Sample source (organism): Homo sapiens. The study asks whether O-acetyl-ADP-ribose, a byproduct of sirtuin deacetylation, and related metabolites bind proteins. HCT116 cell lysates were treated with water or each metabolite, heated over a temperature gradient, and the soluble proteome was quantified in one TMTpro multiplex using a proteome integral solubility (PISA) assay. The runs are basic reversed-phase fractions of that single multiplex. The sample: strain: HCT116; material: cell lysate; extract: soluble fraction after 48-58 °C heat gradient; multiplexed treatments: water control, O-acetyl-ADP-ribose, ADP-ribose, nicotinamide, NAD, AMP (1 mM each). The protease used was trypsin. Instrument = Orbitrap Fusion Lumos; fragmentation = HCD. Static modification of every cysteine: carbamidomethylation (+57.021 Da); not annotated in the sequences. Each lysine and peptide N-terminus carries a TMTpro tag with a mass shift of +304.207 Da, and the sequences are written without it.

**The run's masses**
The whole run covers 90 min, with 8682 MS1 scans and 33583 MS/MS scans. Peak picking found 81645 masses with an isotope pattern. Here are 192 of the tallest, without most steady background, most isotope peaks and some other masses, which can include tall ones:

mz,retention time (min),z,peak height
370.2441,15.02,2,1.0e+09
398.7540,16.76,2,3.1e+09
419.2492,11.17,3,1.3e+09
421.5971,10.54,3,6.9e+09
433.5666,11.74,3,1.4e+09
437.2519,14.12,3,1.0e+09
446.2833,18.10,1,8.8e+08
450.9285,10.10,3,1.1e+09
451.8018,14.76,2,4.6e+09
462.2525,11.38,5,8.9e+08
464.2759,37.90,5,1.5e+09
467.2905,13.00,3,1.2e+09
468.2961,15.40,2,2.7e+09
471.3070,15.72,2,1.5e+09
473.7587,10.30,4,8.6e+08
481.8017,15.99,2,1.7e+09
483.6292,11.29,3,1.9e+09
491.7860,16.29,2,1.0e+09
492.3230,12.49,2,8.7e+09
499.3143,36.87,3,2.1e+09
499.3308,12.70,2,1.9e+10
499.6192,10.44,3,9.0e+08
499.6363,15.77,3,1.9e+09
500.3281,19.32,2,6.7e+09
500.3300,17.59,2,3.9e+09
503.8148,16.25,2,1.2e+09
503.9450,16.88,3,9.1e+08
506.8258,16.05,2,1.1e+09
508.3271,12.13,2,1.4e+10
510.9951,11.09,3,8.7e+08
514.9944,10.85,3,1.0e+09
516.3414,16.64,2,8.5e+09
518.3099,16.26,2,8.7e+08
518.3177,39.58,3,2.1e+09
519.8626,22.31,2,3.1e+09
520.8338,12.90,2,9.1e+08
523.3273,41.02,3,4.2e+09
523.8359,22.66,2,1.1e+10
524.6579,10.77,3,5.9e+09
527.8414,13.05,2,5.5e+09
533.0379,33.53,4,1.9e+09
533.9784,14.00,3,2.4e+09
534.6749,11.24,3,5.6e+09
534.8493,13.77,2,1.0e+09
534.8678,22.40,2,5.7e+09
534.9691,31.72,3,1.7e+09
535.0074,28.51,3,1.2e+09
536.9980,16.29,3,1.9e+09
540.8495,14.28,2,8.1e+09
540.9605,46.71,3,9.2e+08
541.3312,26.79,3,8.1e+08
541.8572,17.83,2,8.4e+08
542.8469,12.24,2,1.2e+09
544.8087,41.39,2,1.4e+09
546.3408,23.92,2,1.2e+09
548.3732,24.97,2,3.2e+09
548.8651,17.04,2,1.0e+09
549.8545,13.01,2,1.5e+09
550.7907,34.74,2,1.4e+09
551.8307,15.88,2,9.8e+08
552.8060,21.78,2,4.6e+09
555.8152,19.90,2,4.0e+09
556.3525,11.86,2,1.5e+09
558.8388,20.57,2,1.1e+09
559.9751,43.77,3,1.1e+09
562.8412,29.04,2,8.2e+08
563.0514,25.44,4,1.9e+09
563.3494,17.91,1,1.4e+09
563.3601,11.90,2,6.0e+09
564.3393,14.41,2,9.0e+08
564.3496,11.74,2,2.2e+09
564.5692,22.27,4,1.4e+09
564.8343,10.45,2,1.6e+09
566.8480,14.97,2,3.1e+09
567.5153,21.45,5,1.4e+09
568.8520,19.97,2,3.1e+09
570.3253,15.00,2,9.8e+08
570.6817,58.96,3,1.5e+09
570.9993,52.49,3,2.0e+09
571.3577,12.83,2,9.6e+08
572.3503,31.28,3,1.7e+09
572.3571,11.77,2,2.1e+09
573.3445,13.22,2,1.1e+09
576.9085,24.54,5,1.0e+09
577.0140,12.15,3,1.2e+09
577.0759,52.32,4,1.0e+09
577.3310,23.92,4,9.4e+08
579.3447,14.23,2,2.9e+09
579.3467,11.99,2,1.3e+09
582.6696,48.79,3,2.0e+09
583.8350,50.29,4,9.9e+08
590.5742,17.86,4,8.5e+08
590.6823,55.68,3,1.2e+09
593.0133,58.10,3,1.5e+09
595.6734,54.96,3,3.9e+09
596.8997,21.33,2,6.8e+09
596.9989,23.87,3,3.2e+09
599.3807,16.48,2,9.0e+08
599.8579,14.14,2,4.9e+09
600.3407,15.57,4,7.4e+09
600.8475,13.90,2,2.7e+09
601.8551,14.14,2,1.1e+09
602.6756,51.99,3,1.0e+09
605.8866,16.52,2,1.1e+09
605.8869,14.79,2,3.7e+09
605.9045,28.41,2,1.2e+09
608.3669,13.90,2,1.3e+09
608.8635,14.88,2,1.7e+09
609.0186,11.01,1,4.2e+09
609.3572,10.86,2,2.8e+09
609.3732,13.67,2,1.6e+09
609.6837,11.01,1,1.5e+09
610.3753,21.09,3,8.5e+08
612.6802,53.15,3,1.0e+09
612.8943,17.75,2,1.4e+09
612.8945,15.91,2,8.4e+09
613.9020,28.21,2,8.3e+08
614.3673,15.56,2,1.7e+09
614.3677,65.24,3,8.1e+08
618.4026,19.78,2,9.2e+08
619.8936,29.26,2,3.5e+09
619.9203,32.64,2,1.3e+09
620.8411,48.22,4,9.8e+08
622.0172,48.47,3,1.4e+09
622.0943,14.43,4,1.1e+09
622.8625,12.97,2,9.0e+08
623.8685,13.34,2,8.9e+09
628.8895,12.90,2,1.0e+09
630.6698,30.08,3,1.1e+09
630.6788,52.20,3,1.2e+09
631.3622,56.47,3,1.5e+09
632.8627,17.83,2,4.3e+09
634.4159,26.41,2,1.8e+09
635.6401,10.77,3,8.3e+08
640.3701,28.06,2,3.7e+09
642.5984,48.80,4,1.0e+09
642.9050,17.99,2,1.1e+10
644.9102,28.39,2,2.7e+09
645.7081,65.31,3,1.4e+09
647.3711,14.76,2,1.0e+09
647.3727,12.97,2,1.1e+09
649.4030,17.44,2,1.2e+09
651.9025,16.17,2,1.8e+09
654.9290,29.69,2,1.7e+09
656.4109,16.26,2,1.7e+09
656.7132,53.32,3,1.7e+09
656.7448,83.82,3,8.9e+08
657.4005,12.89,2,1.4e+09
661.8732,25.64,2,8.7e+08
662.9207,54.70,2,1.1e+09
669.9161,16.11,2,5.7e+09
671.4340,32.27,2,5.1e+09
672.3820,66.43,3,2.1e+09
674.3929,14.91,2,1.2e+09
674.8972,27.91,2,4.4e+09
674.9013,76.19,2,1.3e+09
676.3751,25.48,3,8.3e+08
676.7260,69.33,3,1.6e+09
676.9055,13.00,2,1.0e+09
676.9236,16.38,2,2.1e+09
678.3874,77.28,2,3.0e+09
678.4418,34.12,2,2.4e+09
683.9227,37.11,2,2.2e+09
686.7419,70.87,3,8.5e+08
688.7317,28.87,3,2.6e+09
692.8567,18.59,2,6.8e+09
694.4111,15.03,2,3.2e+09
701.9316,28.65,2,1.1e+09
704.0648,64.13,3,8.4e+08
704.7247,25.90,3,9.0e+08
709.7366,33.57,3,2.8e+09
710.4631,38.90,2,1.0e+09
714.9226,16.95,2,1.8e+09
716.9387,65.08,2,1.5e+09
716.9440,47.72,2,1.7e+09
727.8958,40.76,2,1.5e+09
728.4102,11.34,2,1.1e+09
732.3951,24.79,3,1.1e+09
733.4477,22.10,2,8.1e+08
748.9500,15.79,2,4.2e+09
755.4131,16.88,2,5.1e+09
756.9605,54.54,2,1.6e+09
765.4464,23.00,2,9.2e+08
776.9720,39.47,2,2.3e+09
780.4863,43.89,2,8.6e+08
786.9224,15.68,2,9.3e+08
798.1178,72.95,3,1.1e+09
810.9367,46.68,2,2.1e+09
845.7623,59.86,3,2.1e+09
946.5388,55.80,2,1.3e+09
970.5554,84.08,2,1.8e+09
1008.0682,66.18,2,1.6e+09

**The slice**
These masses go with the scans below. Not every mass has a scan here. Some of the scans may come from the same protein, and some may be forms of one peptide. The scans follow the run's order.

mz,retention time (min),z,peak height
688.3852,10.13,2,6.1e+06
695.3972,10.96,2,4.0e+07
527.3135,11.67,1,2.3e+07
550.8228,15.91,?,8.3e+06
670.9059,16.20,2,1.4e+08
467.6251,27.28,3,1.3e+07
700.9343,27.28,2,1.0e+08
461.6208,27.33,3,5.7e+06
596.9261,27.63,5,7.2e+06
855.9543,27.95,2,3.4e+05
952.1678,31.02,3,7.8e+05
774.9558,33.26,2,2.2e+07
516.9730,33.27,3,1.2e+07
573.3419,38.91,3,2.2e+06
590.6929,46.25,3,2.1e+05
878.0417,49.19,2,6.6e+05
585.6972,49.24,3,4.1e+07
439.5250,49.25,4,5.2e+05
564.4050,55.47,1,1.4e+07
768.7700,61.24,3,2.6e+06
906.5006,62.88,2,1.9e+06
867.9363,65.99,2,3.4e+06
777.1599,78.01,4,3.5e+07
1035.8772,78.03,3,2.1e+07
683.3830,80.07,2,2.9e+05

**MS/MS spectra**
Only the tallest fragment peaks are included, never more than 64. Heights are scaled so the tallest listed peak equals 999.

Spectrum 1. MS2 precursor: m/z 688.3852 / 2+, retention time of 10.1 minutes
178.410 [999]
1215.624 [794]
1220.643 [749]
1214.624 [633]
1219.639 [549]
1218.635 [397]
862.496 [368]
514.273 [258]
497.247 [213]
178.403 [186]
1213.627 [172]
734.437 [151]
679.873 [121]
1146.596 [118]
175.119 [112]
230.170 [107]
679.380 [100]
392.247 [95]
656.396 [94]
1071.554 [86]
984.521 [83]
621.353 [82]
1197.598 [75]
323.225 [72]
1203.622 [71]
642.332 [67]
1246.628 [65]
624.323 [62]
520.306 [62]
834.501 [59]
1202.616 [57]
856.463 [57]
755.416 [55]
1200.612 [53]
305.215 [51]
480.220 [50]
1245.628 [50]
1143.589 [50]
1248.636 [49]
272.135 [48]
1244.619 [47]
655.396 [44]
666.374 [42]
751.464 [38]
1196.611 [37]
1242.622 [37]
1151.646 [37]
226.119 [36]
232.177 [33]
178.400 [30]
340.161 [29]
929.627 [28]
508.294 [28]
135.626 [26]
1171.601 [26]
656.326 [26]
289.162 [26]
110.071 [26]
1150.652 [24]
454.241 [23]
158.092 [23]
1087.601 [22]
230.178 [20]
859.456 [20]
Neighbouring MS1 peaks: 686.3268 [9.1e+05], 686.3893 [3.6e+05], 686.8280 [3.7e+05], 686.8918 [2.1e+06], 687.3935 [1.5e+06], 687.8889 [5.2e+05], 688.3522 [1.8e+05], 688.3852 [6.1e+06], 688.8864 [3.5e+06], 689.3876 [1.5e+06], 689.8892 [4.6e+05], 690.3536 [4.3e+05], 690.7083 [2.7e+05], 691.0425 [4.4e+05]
Proposed peptide: SQTLQPQNR
Conf.: very high, 99%
Protein: Serine/threonine-protein phosphatase 4 regulatory subunit 3A (PPP4R3A, Q6IN85) (or a close relative)
Assignments: {"y1 +R": 175.119, "y2 +N": 289.162, "y4 +PQ": 514.273, "y5 +Q": 642.332, "y6 +L": 755.416, "y7 +T": 856.463, "y8 +Q": 984.521, "b1 +S": 392.247, "b2 +Q": 520.306, "b3 +T": 621.353, "b4 +L": 734.437, "b5 +Q": 862.496, "b7 +PQ": 1087.601, "y1-NH3": 158.092, "y2-NH3": 272.135, "y4-NH3": 497.247, "a5": 834.501, "p-H2O 2+": 679.380, "p-NH3 2+": 679.873, "PQN internal": 340.161, "whole tag": 305.215}

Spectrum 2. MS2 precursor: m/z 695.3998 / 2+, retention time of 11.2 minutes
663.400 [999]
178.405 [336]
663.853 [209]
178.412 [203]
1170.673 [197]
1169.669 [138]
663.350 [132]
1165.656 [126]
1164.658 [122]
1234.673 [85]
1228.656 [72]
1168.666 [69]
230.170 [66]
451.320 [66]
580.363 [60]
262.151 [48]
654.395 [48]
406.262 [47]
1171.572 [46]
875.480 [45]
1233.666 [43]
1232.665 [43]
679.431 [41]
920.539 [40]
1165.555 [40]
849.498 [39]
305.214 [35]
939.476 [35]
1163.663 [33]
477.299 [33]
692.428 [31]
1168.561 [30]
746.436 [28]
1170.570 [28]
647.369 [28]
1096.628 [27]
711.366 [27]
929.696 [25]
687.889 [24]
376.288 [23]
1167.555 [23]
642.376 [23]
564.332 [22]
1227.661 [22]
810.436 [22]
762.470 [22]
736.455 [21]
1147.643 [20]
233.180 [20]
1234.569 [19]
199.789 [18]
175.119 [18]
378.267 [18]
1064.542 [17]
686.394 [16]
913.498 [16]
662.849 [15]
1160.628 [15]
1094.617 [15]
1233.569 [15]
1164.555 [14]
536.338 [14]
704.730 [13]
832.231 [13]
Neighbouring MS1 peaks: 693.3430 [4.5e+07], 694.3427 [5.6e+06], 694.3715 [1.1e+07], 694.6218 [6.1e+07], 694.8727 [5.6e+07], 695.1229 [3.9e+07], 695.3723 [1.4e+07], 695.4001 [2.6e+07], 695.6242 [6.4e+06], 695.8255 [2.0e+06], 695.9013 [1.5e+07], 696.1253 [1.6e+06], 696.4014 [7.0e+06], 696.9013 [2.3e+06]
Proposed peptide: TASM[Oxidation]VEK
Conf.: high, 85%
Other candidates: something unlisted (very low, 15%)
Protein: Heat shock protein 105 kDa (HSPH1, Q92598)
Assignments: {"y1 +K": 451.320, "y2 +E": 580.363, "y3 +V": 679.431, "y5 +SM[Oxidation]": 913.498, "b1 +T": 406.262, "b2 +A": 477.299, "b3 +S": 564.332, "b4 +M[Oxidation]": 711.366, "b5 +V": 810.436, "b6 +E": 939.476, "y4-CH4SO": 762.470, "y5-CH4SO": 849.498, "y6-CH4SO": 920.539, "b4-CH4SO": 647.369, "b5-CH4SO": 746.436, "b6-CH4SO": 875.480, "a1": 378.267, "a3": 536.338, "p-CH4SO 2+": 663.400, "p-H2O 2+": 686.394, "whole tag": 305.214}

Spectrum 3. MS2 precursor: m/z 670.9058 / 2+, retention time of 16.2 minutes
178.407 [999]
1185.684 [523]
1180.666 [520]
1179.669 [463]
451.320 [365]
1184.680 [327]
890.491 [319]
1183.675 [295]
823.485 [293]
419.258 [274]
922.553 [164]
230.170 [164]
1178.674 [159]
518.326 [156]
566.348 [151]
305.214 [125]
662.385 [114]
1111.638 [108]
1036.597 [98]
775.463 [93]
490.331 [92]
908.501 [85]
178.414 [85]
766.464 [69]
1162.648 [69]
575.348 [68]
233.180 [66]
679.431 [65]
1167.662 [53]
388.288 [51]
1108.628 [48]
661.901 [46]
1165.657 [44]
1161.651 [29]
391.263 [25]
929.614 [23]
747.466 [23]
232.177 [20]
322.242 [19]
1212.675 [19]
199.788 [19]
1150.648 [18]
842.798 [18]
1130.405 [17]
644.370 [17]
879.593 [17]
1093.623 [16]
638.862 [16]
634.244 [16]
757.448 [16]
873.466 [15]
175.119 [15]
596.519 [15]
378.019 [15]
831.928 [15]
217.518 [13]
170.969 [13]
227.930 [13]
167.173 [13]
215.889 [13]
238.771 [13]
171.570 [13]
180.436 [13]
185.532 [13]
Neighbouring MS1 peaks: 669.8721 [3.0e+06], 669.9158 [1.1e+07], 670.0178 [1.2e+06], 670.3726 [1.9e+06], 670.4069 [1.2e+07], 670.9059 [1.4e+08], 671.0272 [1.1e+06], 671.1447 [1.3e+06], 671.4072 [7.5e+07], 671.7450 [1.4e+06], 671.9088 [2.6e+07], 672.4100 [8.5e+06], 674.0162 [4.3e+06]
Proposed peptide: NVGSLDK
Conf.: very high, 99%
Protein: Iron-sulfur cluster assembly enzyme ISCU (ISCU, Q9H1K1)
Assignments: {"y1 +K": 451.320, "y2 +D": 566.348, "y3 +L": 679.431, "y4 +S": 766.464, "y5 +G": 823.485, "y6 +V": 922.553, "b1 +N": 419.258, "b2 +V": 518.326, "b3 +G": 575.348, "b4 +S": 662.385, "b5 +L": 775.463, "b6 +D": 890.491, "b4-H2O": 644.370, "b5-H2O": 757.448, "b6-NH3": 873.466, "a1": 391.263, "a2": 490.331, "a5": 747.466, "p-H2O 2+": 661.901, "whole tag": 305.214}

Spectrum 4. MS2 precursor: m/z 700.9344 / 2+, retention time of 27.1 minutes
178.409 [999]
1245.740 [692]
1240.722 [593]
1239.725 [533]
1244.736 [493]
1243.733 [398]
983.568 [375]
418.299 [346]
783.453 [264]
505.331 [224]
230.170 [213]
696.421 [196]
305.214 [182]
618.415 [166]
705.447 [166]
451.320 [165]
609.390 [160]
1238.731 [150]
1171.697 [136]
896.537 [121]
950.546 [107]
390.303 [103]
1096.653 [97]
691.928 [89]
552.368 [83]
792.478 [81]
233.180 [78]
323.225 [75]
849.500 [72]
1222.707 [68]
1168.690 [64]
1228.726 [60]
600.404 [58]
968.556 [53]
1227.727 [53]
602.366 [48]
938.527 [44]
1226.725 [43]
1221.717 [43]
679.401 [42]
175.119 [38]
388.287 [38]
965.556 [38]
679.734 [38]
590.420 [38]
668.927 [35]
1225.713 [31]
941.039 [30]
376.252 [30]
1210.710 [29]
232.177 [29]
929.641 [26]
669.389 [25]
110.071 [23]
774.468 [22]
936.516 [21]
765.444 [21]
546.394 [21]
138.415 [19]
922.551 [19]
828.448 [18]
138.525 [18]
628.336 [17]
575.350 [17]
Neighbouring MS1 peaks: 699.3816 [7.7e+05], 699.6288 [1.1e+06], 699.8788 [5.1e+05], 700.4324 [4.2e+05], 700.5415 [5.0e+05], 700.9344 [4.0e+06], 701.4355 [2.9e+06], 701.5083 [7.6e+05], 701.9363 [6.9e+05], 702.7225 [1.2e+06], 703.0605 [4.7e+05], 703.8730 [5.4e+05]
Proposed peptide: LSLSSGTK
Conf.: very high, 99%
Protein: Serine/threonine-protein phosphatase 4 regulatory subunit 3A (PPP4R3A, Q6IN85)
Assignments: {"y1 +K": 451.320, "y2 +T": 552.368, "y3 +G": 609.390, "y4 +S": 696.421, "y5 +S": 783.453, "y6 +L": 896.537, "y7 +S": 983.568, "b1 +L": 418.299, "b2 +S": 505.331, "b3 +L": 618.415, "b4 +S": 705.447, "b5 +S": 792.478, "b6 +G": 849.500, "b7 +T": 950.546, "y4-NH3": 679.401, "y5-H2O": 765.444, "y7-H2O": 965.556, "b3-H2O": 600.404, "b5-H2O": 774.468, "a1": 390.303, "a3": 590.420, "a7": 922.551, "p-H2O 2+": 691.928, "whole tag": 305.214}

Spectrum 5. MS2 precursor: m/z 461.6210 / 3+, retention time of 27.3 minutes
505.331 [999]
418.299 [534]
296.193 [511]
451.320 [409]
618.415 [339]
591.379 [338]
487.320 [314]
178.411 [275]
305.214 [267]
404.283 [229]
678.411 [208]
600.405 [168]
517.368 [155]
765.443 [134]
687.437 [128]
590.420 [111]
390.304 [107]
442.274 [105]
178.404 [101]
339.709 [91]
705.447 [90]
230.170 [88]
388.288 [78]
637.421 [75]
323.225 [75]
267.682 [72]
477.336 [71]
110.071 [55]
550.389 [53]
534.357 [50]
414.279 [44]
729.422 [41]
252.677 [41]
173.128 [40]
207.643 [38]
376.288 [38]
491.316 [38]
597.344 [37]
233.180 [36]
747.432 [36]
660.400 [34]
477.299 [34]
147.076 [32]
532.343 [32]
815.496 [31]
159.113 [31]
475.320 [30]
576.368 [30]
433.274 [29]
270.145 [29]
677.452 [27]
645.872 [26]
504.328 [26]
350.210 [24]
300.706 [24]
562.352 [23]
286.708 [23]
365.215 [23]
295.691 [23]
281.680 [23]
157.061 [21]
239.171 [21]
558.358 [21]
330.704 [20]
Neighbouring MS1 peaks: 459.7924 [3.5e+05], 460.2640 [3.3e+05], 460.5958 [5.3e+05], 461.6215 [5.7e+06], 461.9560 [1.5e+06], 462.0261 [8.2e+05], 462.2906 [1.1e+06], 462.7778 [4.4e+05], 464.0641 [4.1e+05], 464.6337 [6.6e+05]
Compared with scan 4, the neutral mass is about 18.01 Da lighter. Recurring here: that scan's b1, b2, b3, b4 and y1. Shifted by that mass: that scan's y2 to 534.357, y3 to 591.379, y4 to 678.411, y5 to 765.443.
Proposed peptide: LSLSSGT[Dehydrated]K
Conf.: high, 90%
Protein: Serine/threonine-protein phosphatase 4 regulatory subunit 3A (PPP4R3A, Q6IN85)
Assignments: {"y1 +K": 451.320, "y2 +T[Dehydrated]": 534.357, "y2 2+": 267.682, "y3 +G": 591.379, "y3 2+": 296.193, "y4 +S": 678.411, "y4 2+": 339.709, "y5 +S": 765.443, "b1 +L": 418.299, "b2 +S": 505.331, "b3 +L": 618.415, "b4 +S": 705.447, "y4-H2O": 660.400, "y4-H2O 2+": 330.704, "y5-H2O": 747.432, "b2-H2O": 487.320, "b3-H2O": 600.405, "b4-H2O": 687.437, "a1": 390.304, "a2": 477.336, "a3": 590.420, "a4": 677.452, "whole tag": 305.214}

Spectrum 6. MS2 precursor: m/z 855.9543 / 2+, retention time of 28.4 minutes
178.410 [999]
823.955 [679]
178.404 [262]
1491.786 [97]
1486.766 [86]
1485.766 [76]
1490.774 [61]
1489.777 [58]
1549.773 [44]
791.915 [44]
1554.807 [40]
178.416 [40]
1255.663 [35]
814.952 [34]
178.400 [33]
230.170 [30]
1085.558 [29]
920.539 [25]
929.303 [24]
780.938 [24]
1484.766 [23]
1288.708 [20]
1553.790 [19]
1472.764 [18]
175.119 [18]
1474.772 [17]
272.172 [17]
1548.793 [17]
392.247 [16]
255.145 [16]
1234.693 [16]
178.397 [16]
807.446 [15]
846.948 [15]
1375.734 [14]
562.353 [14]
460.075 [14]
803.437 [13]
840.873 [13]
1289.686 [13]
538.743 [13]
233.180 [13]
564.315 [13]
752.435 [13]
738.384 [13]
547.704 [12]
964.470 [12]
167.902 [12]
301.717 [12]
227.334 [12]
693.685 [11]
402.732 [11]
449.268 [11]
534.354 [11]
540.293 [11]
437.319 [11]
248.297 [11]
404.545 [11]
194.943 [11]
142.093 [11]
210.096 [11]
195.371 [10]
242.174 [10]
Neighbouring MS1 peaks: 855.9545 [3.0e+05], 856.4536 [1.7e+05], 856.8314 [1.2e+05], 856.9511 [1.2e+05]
Proposed peptide: SGLSSALGEM[Oxidation]VSPR
Conf.: moderate, 75%
Other candidates: something unlisted (very low, 25%)
Protein: Centrosome and spindle pole-associated protein 1 (CSPP1, Q1MSJ5), if the peptide is right
Assignments: {"y1 +R": 175.119, "y2 +P": 272.172, "b1 +S": 392.247, "b2 +G": 449.268, "b3 +L": 562.353, "b6 +SSA": 807.446, "b7 +L": 920.539, "y2-NH3": 255.145, "y11-CH4SO": 1085.558, "y13-CH4SO": 1255.663, "b11-CH4SO": 1288.708, "b12-CH4SO": 1375.734, "a3": 534.354, "p-CH4SO 2+": 823.955, "p-H2O 2+": 846.948}

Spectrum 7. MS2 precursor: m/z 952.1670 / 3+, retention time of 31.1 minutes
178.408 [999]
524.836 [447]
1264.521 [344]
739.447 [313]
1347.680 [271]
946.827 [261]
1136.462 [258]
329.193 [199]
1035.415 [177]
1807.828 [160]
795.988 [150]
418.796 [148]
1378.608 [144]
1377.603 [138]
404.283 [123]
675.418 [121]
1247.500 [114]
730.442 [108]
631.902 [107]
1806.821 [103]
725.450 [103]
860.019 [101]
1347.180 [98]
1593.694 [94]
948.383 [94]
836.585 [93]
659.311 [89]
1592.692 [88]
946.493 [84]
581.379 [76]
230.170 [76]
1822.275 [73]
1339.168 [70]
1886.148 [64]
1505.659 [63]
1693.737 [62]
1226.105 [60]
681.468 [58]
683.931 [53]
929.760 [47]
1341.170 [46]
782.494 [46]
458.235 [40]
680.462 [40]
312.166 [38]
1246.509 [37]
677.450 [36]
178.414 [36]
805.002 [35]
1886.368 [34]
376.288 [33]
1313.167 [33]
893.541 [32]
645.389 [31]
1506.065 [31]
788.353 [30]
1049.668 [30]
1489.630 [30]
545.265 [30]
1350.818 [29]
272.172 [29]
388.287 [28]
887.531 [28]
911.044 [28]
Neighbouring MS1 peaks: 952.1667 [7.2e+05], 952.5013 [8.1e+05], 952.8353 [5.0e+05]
Proposed peptide: VKPDLTSQIQTSCENSEGPR
Conf.: very high, 99%
Protein: Centrosome and spindle pole-associated protein 1 (CSPP1, Q1MSJ5)
Assignments: {"y2 +PR": 272.172, "y3 +G": 329.193, "y4 +E": 458.235, "y5 +S": 545.265, "y6 +N": 659.311, "y7 +E": 788.353, "y8 +C": 948.383, "y9 +S": 1035.415, "y10 +T": 1136.462, "y11 +Q": 1264.521, "y12 +I": 1377.603, "y13 +Q": 1505.659, "y14 +S": 1592.692, "y15 +T": 1693.737, "y16 +L": 1806.821, "y19 2+ +KPD": 1226.105, "b1 +V": 404.283, "b2 +K": 836.585, "b2 2+": 418.796, "b4 2+ +PD": 524.836, "b5 2+ +L": 581.379, "b6 2+ +T": 631.902, "b7 2+ +S": 675.418, "b8 2+ +Q": 739.447, "b9 2+ +I": 795.988, "b10 2+ +Q": 860.019, "y3-NH3": 312.166, "y11-H2O": 1246.509, "y11-NH3": 1247.500, "b8-H2O 2+": 730.442, "a1": 376.288, "p-NH3 3+": 946.493, "KPD internal": 645.389, "p-NH3 3+ isotope": 946.827, "y12 isotope": 1378.608, "y14 isotope": 1593.694, "y16 isotope": 1807.828}

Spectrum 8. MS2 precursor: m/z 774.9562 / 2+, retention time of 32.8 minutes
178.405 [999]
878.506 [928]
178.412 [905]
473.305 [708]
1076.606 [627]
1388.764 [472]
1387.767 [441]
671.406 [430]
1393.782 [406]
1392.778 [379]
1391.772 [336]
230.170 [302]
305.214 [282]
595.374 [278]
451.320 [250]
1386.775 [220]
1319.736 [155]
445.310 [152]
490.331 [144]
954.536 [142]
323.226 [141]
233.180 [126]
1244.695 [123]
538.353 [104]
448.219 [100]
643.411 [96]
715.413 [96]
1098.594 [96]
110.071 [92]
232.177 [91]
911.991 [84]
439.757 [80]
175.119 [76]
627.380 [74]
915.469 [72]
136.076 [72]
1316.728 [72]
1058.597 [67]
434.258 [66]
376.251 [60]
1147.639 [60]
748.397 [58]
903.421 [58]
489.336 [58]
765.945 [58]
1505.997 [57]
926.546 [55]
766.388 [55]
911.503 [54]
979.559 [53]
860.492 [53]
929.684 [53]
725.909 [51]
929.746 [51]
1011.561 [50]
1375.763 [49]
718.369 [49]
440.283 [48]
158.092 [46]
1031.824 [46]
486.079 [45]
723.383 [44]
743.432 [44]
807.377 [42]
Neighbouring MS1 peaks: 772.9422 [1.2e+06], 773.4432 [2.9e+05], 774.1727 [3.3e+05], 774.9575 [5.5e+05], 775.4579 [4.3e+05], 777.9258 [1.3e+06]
Proposed peptide: PAPTPWGSK
Conf.: very high, 99%
Protein: Actin-related protein 2/3 complex subunit 1B (ARPC1B, O15143)
Assignments: {"y1 +K": 451.320, "y2 +S": 538.353, "y3 +G": 595.374, "y5 +PW": 878.506, "y5 2+": 439.757, "y6 +T": 979.559, "y7 +P": 1076.606, "y8 +A": 1147.639, "b2 +PA": 473.305, "b4 +PT": 671.406, "b6 +PW": 954.536, "b7 +G": 1011.561, "b8 +S": 1098.594, "y5-H2O": 860.492, "y7-H2O": 1058.597, "a2": 445.310, "a4": 643.411, "a6": 926.546, "p-H2O 2+": 765.945, "whole tag": 305.214}

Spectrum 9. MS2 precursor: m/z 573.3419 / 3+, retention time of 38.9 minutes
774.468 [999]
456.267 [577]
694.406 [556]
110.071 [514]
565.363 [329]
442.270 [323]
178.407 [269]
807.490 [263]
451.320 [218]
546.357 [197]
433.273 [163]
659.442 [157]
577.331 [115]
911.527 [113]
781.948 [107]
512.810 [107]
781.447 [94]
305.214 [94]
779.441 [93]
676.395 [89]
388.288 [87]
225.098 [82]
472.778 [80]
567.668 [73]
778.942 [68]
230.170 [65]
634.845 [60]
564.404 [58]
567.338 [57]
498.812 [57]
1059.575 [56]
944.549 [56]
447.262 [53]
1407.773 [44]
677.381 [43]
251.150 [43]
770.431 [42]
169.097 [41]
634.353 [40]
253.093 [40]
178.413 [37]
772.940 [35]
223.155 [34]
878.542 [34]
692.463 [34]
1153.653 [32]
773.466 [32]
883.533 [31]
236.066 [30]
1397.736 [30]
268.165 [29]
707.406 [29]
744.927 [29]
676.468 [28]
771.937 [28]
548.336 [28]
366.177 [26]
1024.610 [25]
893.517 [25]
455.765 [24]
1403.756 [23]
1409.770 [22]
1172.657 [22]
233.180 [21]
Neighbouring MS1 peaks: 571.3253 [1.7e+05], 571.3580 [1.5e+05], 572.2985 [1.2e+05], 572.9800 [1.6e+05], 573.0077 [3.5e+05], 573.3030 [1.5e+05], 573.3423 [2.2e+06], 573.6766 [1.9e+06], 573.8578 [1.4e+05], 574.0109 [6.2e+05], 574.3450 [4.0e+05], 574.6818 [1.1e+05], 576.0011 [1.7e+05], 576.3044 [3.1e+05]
Proposed peptide: QLLDHLENK
Conf.: very high, 99%
Protein: UDP-glucose:glycoprotein glucosyltransferase 2 (UGGT2, Q9NYU1)
Assignments: {"y1 +K": 451.320, "y2 +N": 565.363, "y3 +E": 694.406, "y4 +L": 807.490, "y5 +H": 944.549, "y5 2+": 472.778, "y6 +D": 1059.575, "y7 +L": 1172.657, "b1 +Q": 433.273, "b2 +L": 546.357, "b3 +L": 659.442, "b4 +D": 774.468, "b5 +H": 911.527, "b5 2+": 456.267, "b6 +L": 1024.610, "b6 2+": 512.810, "b7 +E": 1153.653, "b7 2+": 577.331, "b8 2+ +N": 634.353, "y2-NH3": 548.336, "y3-H2O": 676.395, "y3-NH3": 677.381, "b5-H2O": 893.517, "b5-H2O 2+": 447.262, "a5": 883.533, "p-H2O 3+": 567.338, "p-NH3 3+": 567.668, "HL-CO internal": 223.155, "DH-CO internal": 225.098, "HL internal": 251.150, "DH internal": 253.093, "LDH internal": 366.177, "imm H": 110.071, "whole tag": 305.214}

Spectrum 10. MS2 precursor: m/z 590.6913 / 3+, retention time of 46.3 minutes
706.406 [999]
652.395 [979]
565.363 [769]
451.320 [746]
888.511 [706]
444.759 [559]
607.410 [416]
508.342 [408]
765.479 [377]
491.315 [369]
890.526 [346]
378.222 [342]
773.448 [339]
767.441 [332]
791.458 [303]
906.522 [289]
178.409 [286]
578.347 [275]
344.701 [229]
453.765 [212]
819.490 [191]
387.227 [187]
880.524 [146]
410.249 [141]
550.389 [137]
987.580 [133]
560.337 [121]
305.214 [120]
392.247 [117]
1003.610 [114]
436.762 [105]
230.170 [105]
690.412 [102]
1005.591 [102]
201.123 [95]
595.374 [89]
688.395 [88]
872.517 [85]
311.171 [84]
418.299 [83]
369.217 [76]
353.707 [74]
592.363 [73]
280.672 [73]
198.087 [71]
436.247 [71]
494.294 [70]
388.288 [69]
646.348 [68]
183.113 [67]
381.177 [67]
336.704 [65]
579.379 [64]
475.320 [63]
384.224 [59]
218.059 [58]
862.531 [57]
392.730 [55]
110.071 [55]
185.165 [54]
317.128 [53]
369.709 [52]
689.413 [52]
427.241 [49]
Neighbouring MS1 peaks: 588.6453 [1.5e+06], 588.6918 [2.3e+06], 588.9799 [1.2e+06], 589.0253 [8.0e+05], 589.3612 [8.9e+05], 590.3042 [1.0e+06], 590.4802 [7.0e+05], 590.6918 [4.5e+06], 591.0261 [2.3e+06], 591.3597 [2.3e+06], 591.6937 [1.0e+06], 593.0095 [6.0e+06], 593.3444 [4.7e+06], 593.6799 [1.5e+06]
Proposed peptide: SVSQISVLSGGK
Conf.: very high, 99%
Protein: Actin-related protein 2/3 complex subunit 1B (ARPC1B, O15143)
Assignments: {"y1 +K": 451.320, "y2 +G": 508.342, "y3 +G": 565.363, "y4 +S": 652.395, "y5 +L": 765.479, "b1 +S": 392.247, "b2 +V": 491.315, "b3 +S": 578.347, "b4 +Q": 706.406, "b5 +I": 819.490, "b6 +S": 906.522, "b7 +V": 1005.591, "b3-H2O": 560.337, "b4-H2O": 688.395, "b6-H2O": 888.511, "b7-H2O": 987.580, "IS-H2O internal": 183.113, "IS internal": 201.123, "whole tag": 305.214}

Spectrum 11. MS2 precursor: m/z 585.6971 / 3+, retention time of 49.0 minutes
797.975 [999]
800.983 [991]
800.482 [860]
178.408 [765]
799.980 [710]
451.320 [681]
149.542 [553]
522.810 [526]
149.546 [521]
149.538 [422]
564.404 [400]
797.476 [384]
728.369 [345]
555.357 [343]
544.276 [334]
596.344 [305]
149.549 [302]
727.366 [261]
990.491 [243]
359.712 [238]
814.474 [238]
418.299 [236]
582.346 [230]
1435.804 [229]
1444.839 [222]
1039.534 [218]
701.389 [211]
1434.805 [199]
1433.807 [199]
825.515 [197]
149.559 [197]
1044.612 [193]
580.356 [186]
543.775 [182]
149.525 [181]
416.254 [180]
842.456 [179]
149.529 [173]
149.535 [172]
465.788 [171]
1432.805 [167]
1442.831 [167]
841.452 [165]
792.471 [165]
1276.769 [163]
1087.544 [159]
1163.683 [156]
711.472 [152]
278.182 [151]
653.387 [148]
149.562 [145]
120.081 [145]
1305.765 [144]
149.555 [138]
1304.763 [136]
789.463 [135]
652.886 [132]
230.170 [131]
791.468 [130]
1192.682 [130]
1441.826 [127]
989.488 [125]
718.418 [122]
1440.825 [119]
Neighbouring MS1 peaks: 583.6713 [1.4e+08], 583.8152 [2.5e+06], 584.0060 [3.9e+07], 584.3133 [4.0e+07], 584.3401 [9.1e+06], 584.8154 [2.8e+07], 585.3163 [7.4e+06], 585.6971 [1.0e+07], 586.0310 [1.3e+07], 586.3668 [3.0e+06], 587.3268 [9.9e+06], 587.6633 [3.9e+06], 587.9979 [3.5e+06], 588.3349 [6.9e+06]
Proposed peptide: RQELVNFLK
Conf.: very high, 99%
Protein: Serine/threonine-protein phosphatase 4 regulatory subunit 3A (PPP4R3A, Q6IN85)
Assignments: {"y1 +K": 451.320, "y2 +L": 564.404, "y3 +F": 711.472, "y4 +N": 825.515, "b3 +RQE": 718.418, "b3 2+": 359.712, "b4 2+ +L": 416.254, "b5 2+ +V": 465.788, "b6 +N": 1044.612, "b6 2+": 522.810, "b7 2+ +F": 596.344, "b8 +L": 1304.763, "b8 2+": 652.886, "y8-H2O": 1276.769, "b3-NH3": 701.389, "b4-NH3": 814.474, "imm F": 120.081, "b8 2+ isotope": 653.387, "b8 isotope": 1305.765}

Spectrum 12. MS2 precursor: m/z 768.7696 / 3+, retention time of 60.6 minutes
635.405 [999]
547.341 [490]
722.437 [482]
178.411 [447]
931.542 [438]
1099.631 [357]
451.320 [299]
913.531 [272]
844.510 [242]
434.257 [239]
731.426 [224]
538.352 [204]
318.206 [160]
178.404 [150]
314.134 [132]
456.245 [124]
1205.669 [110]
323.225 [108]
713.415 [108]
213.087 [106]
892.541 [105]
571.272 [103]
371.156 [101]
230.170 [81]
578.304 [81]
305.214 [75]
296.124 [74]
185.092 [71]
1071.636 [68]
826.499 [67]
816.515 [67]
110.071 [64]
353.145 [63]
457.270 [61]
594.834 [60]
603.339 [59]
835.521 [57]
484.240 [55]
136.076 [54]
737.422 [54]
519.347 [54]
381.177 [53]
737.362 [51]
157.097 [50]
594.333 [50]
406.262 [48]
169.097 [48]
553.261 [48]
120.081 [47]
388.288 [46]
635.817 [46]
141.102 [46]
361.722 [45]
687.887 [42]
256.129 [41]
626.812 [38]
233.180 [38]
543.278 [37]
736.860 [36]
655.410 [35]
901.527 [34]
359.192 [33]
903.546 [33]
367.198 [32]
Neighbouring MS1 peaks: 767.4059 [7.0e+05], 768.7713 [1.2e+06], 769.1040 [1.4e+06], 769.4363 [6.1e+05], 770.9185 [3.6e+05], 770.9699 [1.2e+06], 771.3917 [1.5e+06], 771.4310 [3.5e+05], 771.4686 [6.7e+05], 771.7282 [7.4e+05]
Proposed peptide: ELPSLSPAPDTGLSPSK
Conf.: very high, 99%
Protein: Phosphatidylinositol 4-kinase beta (PI4KB, Q9UBF8)
Assignments: {"y1 +K": 451.320, "y2 +S": 538.352, "y3 +P": 635.405, "y3 2+": 318.206, "y4 +S": 722.437, "y4 2+": 361.722, "y5 +L": 835.521, "y6 +G": 892.541, "y9 +PDT": 1205.669, "y9 2+": 603.339, "b1 +E": 434.257, "b2 +L": 547.341, "b4 +PS": 731.426, "b5 +L": 844.510, "b6 +S": 931.542, "b8 +PA": 1099.631, "y9-H2O 2+": 594.333, "b4-H2O": 713.415, "b5-H2O": 826.499, "b6-H2O": 913.531, "a1": 406.262, "a2": 519.347, "a5": 816.515, "a6": 903.546, "a8": 1071.636, "PA-CO internal": 141.102, "PS-CO internal": 157.097, "PA internal": 169.097, "PS internal": 185.092, "PD internal": 213.087, "SPA internal": 256.129, "PDT-H2O internal": 296.124, "PDT internal": 314.134, "TGLS internal": 359.192, "PDTG internal": 371.156, "PAPD internal": 381.177, "PDTGL internal": 484.240, "PDTGLS internal": 571.272, "whole tag": 305.214, "y9-H2O 2+ isotope": 594.834}

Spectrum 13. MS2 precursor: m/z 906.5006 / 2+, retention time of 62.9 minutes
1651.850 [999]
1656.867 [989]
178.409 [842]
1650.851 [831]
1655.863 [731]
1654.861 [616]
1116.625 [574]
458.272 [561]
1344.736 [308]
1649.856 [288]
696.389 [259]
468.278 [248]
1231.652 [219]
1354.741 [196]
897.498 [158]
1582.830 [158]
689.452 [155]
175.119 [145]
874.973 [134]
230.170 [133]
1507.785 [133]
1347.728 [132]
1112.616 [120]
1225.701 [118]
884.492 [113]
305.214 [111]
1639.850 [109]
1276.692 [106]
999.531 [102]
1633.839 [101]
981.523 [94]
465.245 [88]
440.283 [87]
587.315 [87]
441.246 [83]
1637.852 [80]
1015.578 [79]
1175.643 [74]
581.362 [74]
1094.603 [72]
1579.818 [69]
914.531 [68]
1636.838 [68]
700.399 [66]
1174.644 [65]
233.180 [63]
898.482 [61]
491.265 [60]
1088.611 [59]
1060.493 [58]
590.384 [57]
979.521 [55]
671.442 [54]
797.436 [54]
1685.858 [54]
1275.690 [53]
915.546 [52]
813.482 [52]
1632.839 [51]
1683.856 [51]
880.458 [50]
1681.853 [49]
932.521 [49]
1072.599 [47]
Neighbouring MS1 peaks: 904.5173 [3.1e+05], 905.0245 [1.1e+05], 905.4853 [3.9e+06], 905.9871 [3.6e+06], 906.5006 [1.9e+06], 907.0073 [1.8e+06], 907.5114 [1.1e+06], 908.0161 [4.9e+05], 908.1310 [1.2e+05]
Proposed peptide: YLDTTTLIEPVSR
Conf.: high, 90%
Protein: Adapter molecule crk (CRK, P46108)
Assignments: {"y1 +R": 175.119, "y4 +PVS": 458.272, "y5 +E": 587.315, "y6 +I": 700.399, "y7 +L": 813.482, "y8 +T": 914.531, "y9 +T": 1015.578, "y10 +T": 1116.625, "y11 +D": 1231.652, "y12 +L": 1344.736, "b1 +Y": 468.278, "b2 +L": 581.362, "b3 +D": 696.389, "b4 +T": 797.436, "b5 +T": 898.482, "b6 +T": 999.531, "b7 +L": 1112.616, "b8 +I": 1225.701, "b9 +E": 1354.741, "y4-NH3": 441.246, "b6-H2O": 981.523, "b7-H2O": 1094.603, "a1": 440.283, "p-H2O 2+": 897.498, "whole tag": 305.214}

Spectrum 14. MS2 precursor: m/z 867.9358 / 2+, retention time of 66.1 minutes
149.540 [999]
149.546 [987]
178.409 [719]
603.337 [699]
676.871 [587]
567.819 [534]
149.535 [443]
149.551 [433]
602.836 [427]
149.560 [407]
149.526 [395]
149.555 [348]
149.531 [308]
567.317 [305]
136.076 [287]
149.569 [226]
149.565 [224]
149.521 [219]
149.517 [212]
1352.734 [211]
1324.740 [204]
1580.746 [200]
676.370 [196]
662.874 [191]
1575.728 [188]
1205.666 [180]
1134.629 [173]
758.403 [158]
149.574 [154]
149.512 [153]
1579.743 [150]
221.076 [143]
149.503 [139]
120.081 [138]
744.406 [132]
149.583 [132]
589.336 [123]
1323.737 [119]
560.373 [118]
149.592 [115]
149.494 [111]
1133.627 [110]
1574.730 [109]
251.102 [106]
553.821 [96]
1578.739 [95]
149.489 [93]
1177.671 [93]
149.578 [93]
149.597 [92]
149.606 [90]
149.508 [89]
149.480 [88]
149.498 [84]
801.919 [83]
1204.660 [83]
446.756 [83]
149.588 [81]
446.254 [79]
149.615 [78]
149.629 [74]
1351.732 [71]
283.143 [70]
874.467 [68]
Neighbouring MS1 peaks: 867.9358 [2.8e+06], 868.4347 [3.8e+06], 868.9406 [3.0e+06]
Proposed peptide: RGPFELEAFYSD
Conf.: low, 45%
Other candidates: something unlisted (low, 55%)
Protein: Heat shock protein 105 kDa (HSPH1, Q92598), if the peptide is right
Assignments: {"y2 +SD": 221.076, "b7": 1133.627, "b7 2+": 567.317, "b8 +A": 1204.660, "b8 2+": 602.836, "b9 +F": 1351.732, "b9 2+": 676.370, "b5-NH3": 874.467, "a9": 1323.737, "imm F": 120.081, "imm Y": 136.076}

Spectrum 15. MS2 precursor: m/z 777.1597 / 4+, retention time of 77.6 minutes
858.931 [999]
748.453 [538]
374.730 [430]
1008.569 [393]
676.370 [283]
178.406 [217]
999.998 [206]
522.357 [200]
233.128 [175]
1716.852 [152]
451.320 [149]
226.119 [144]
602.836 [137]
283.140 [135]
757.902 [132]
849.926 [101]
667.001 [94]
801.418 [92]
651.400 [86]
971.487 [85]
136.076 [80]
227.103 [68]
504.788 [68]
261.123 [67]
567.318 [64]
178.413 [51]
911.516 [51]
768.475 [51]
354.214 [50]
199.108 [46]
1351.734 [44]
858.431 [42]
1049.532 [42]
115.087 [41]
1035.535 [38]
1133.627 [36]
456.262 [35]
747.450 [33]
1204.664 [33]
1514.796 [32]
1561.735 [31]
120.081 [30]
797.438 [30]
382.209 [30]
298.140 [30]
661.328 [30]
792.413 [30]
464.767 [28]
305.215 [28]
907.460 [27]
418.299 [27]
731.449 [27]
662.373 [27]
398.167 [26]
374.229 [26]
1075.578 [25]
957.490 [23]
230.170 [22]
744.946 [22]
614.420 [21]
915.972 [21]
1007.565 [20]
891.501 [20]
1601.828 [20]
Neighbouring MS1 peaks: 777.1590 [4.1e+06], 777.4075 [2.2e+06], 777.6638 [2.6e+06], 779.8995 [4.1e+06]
Proposed peptide: RGPFELEAFYSDPQGVPYPEAK
Conf.: very high, 99%
Protein: Heat shock protein 105 kDa (HSPH1, Q92598)
Assignments: {"y1 +K": 451.320, "y2 +A": 522.357, "y3 +E": 651.400, "y4 +P": 748.453, "y4 2+": 374.730, "y5 +Y": 911.516, "y5 2+": 456.262, "y6 +P": 1008.569, "y6 2+": 504.788, "b5": 891.501, "b7 +LE": 1133.627, "b7 2+": 567.318, "b8 +A": 1204.664, "b8 2+": 602.836, "b9 +F": 1351.734, "b9 2+": 676.370, "b10 +Y": 1514.796, "b10 2+": 757.902, "b11 +S": 1601.828, "b11 2+": 801.418, "b12 +D": 1716.852, "b12 2+": 858.931, "b13 2+ +P": 907.460, "b14 2+ +Q": 971.487, "b15 2+ +G": 999.998, "b16 2+ +V": 1049.532, "b11-H2O 2+": 792.413, "b12-H2O 2+": 849.926, "PE-CO internal": 199.108, "PQ internal": 226.119, "PE internal": 227.103, "PY-CO internal": 233.128, "PY internal": 261.123, "PQG internal": 283.140, "PEA internal": 298.140, "PQGV internal": 382.209, "DPQG internal": 398.167, "imm F": 120.081, "imm Y": 136.076, "whole tag": 305.215}

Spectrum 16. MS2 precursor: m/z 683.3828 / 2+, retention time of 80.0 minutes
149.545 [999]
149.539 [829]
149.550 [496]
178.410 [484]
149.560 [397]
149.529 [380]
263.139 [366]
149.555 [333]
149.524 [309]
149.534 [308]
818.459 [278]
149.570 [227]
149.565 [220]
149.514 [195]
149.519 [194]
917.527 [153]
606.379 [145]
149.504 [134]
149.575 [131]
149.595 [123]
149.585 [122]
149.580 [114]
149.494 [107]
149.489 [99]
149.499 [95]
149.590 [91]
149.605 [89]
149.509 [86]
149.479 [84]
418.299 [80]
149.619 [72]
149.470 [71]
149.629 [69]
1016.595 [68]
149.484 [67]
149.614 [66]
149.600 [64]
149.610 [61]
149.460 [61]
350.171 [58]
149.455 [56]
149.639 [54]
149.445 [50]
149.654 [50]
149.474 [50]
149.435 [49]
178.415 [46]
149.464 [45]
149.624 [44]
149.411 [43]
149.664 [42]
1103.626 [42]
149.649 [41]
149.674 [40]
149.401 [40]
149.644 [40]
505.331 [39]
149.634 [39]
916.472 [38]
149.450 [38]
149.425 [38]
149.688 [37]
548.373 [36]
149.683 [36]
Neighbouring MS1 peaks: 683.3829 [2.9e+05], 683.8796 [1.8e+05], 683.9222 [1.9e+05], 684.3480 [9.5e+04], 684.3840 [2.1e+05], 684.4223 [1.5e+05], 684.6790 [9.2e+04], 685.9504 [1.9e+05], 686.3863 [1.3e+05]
Proposed peptide: LSTPDVVSPF
Conf.: high, 85%
Other candidates: something unlisted (very low, 15%)
Protein: Nucleoporin NDC1 (NDC1, Q9BTX1)
Assignments: {"y2 +PF": 263.139, "y3 +S": 350.171, "b1 +L": 418.299, "b2 +S": 505.331, "b3 +T": 606.379, "b5 +PD": 818.459, "b6 +V": 917.527, "b7 +V": 1016.595, "b8 +S": 1103.626}

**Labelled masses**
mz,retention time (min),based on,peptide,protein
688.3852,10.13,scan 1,SQTLQPQNR,PPP4R3A (or a close relative)
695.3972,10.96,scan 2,TASM[Oxidation]VEK,HSPH1
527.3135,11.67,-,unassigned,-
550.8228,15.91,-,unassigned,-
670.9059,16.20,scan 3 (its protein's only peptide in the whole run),NVGSLDK,ISCU (rests on one peptide)
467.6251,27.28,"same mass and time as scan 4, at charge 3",LSLSSGTK,PPP4R3A
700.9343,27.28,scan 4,LSLSSGTK,PPP4R3A
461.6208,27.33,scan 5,LSLSSGT[Dehydrated]K,PPP4R3A
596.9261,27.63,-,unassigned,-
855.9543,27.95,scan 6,SGLSSALGEM[Oxidation]VSPR (uncertain),"CSPP1, if the peptide is right"
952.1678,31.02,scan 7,VKPDLTSQIQTSCENSEGPR,CSPP1
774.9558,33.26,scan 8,PAPTPWGSK,ARPC1B
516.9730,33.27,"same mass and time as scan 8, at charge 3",PAPTPWGSK,ARPC1B
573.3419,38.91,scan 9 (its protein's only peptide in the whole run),QLLDHLENK,UGGT2 (rests on one peptide)
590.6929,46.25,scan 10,SVSQISVLSGGK,ARPC1B
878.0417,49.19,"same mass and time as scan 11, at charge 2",RQELVNFLK,PPP4R3A
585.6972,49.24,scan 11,RQELVNFLK,PPP4R3A
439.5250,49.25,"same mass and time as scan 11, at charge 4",RQELVNFLK,PPP4R3A
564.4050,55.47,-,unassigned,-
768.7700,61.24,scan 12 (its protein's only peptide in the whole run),ELPSLSPAPDTGLSPSK,PI4KB (rests on one peptide)
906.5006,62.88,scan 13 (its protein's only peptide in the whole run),YLDTTTLIEPVSR,CRK (rests on one peptide)
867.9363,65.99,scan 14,RGPFELEAFYSD (only a guess),"HSPH1, if the peptide is right"
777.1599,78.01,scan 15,RGPFELEAFYSDPQGVPYPEAK,HSPH1
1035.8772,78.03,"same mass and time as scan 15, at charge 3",RGPFELEAFYSDPQGVPYPEAK,HSPH1
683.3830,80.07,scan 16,LSTPDVVSPF,NDC1

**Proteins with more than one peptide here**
- Scans 1, 4, 5 and 11: 3 peptides of Serine/threonine-protein phosphatase 4 regulatory subunit 3A (PPP4R3A, Q6IN85). These scans cover residues 328-336, 342-350 and 746-753 of its 833 residues. 1 of the peptides could also come from a close relative.
- Scans 2 and 15: 2 peptides of Heat shock protein 105 kDa (HSPH1, Q92598). These scans cover residues 437-458 and 494-500 of its 858 residues. Scan 14 may belong here too.
- Scans 8 and 10: 2 peptides of Actin-related protein 2/3 complex subunit 1B (ARPC1B, O15143). These scans cover residues 180-188 and 328-339 of its 372 residues.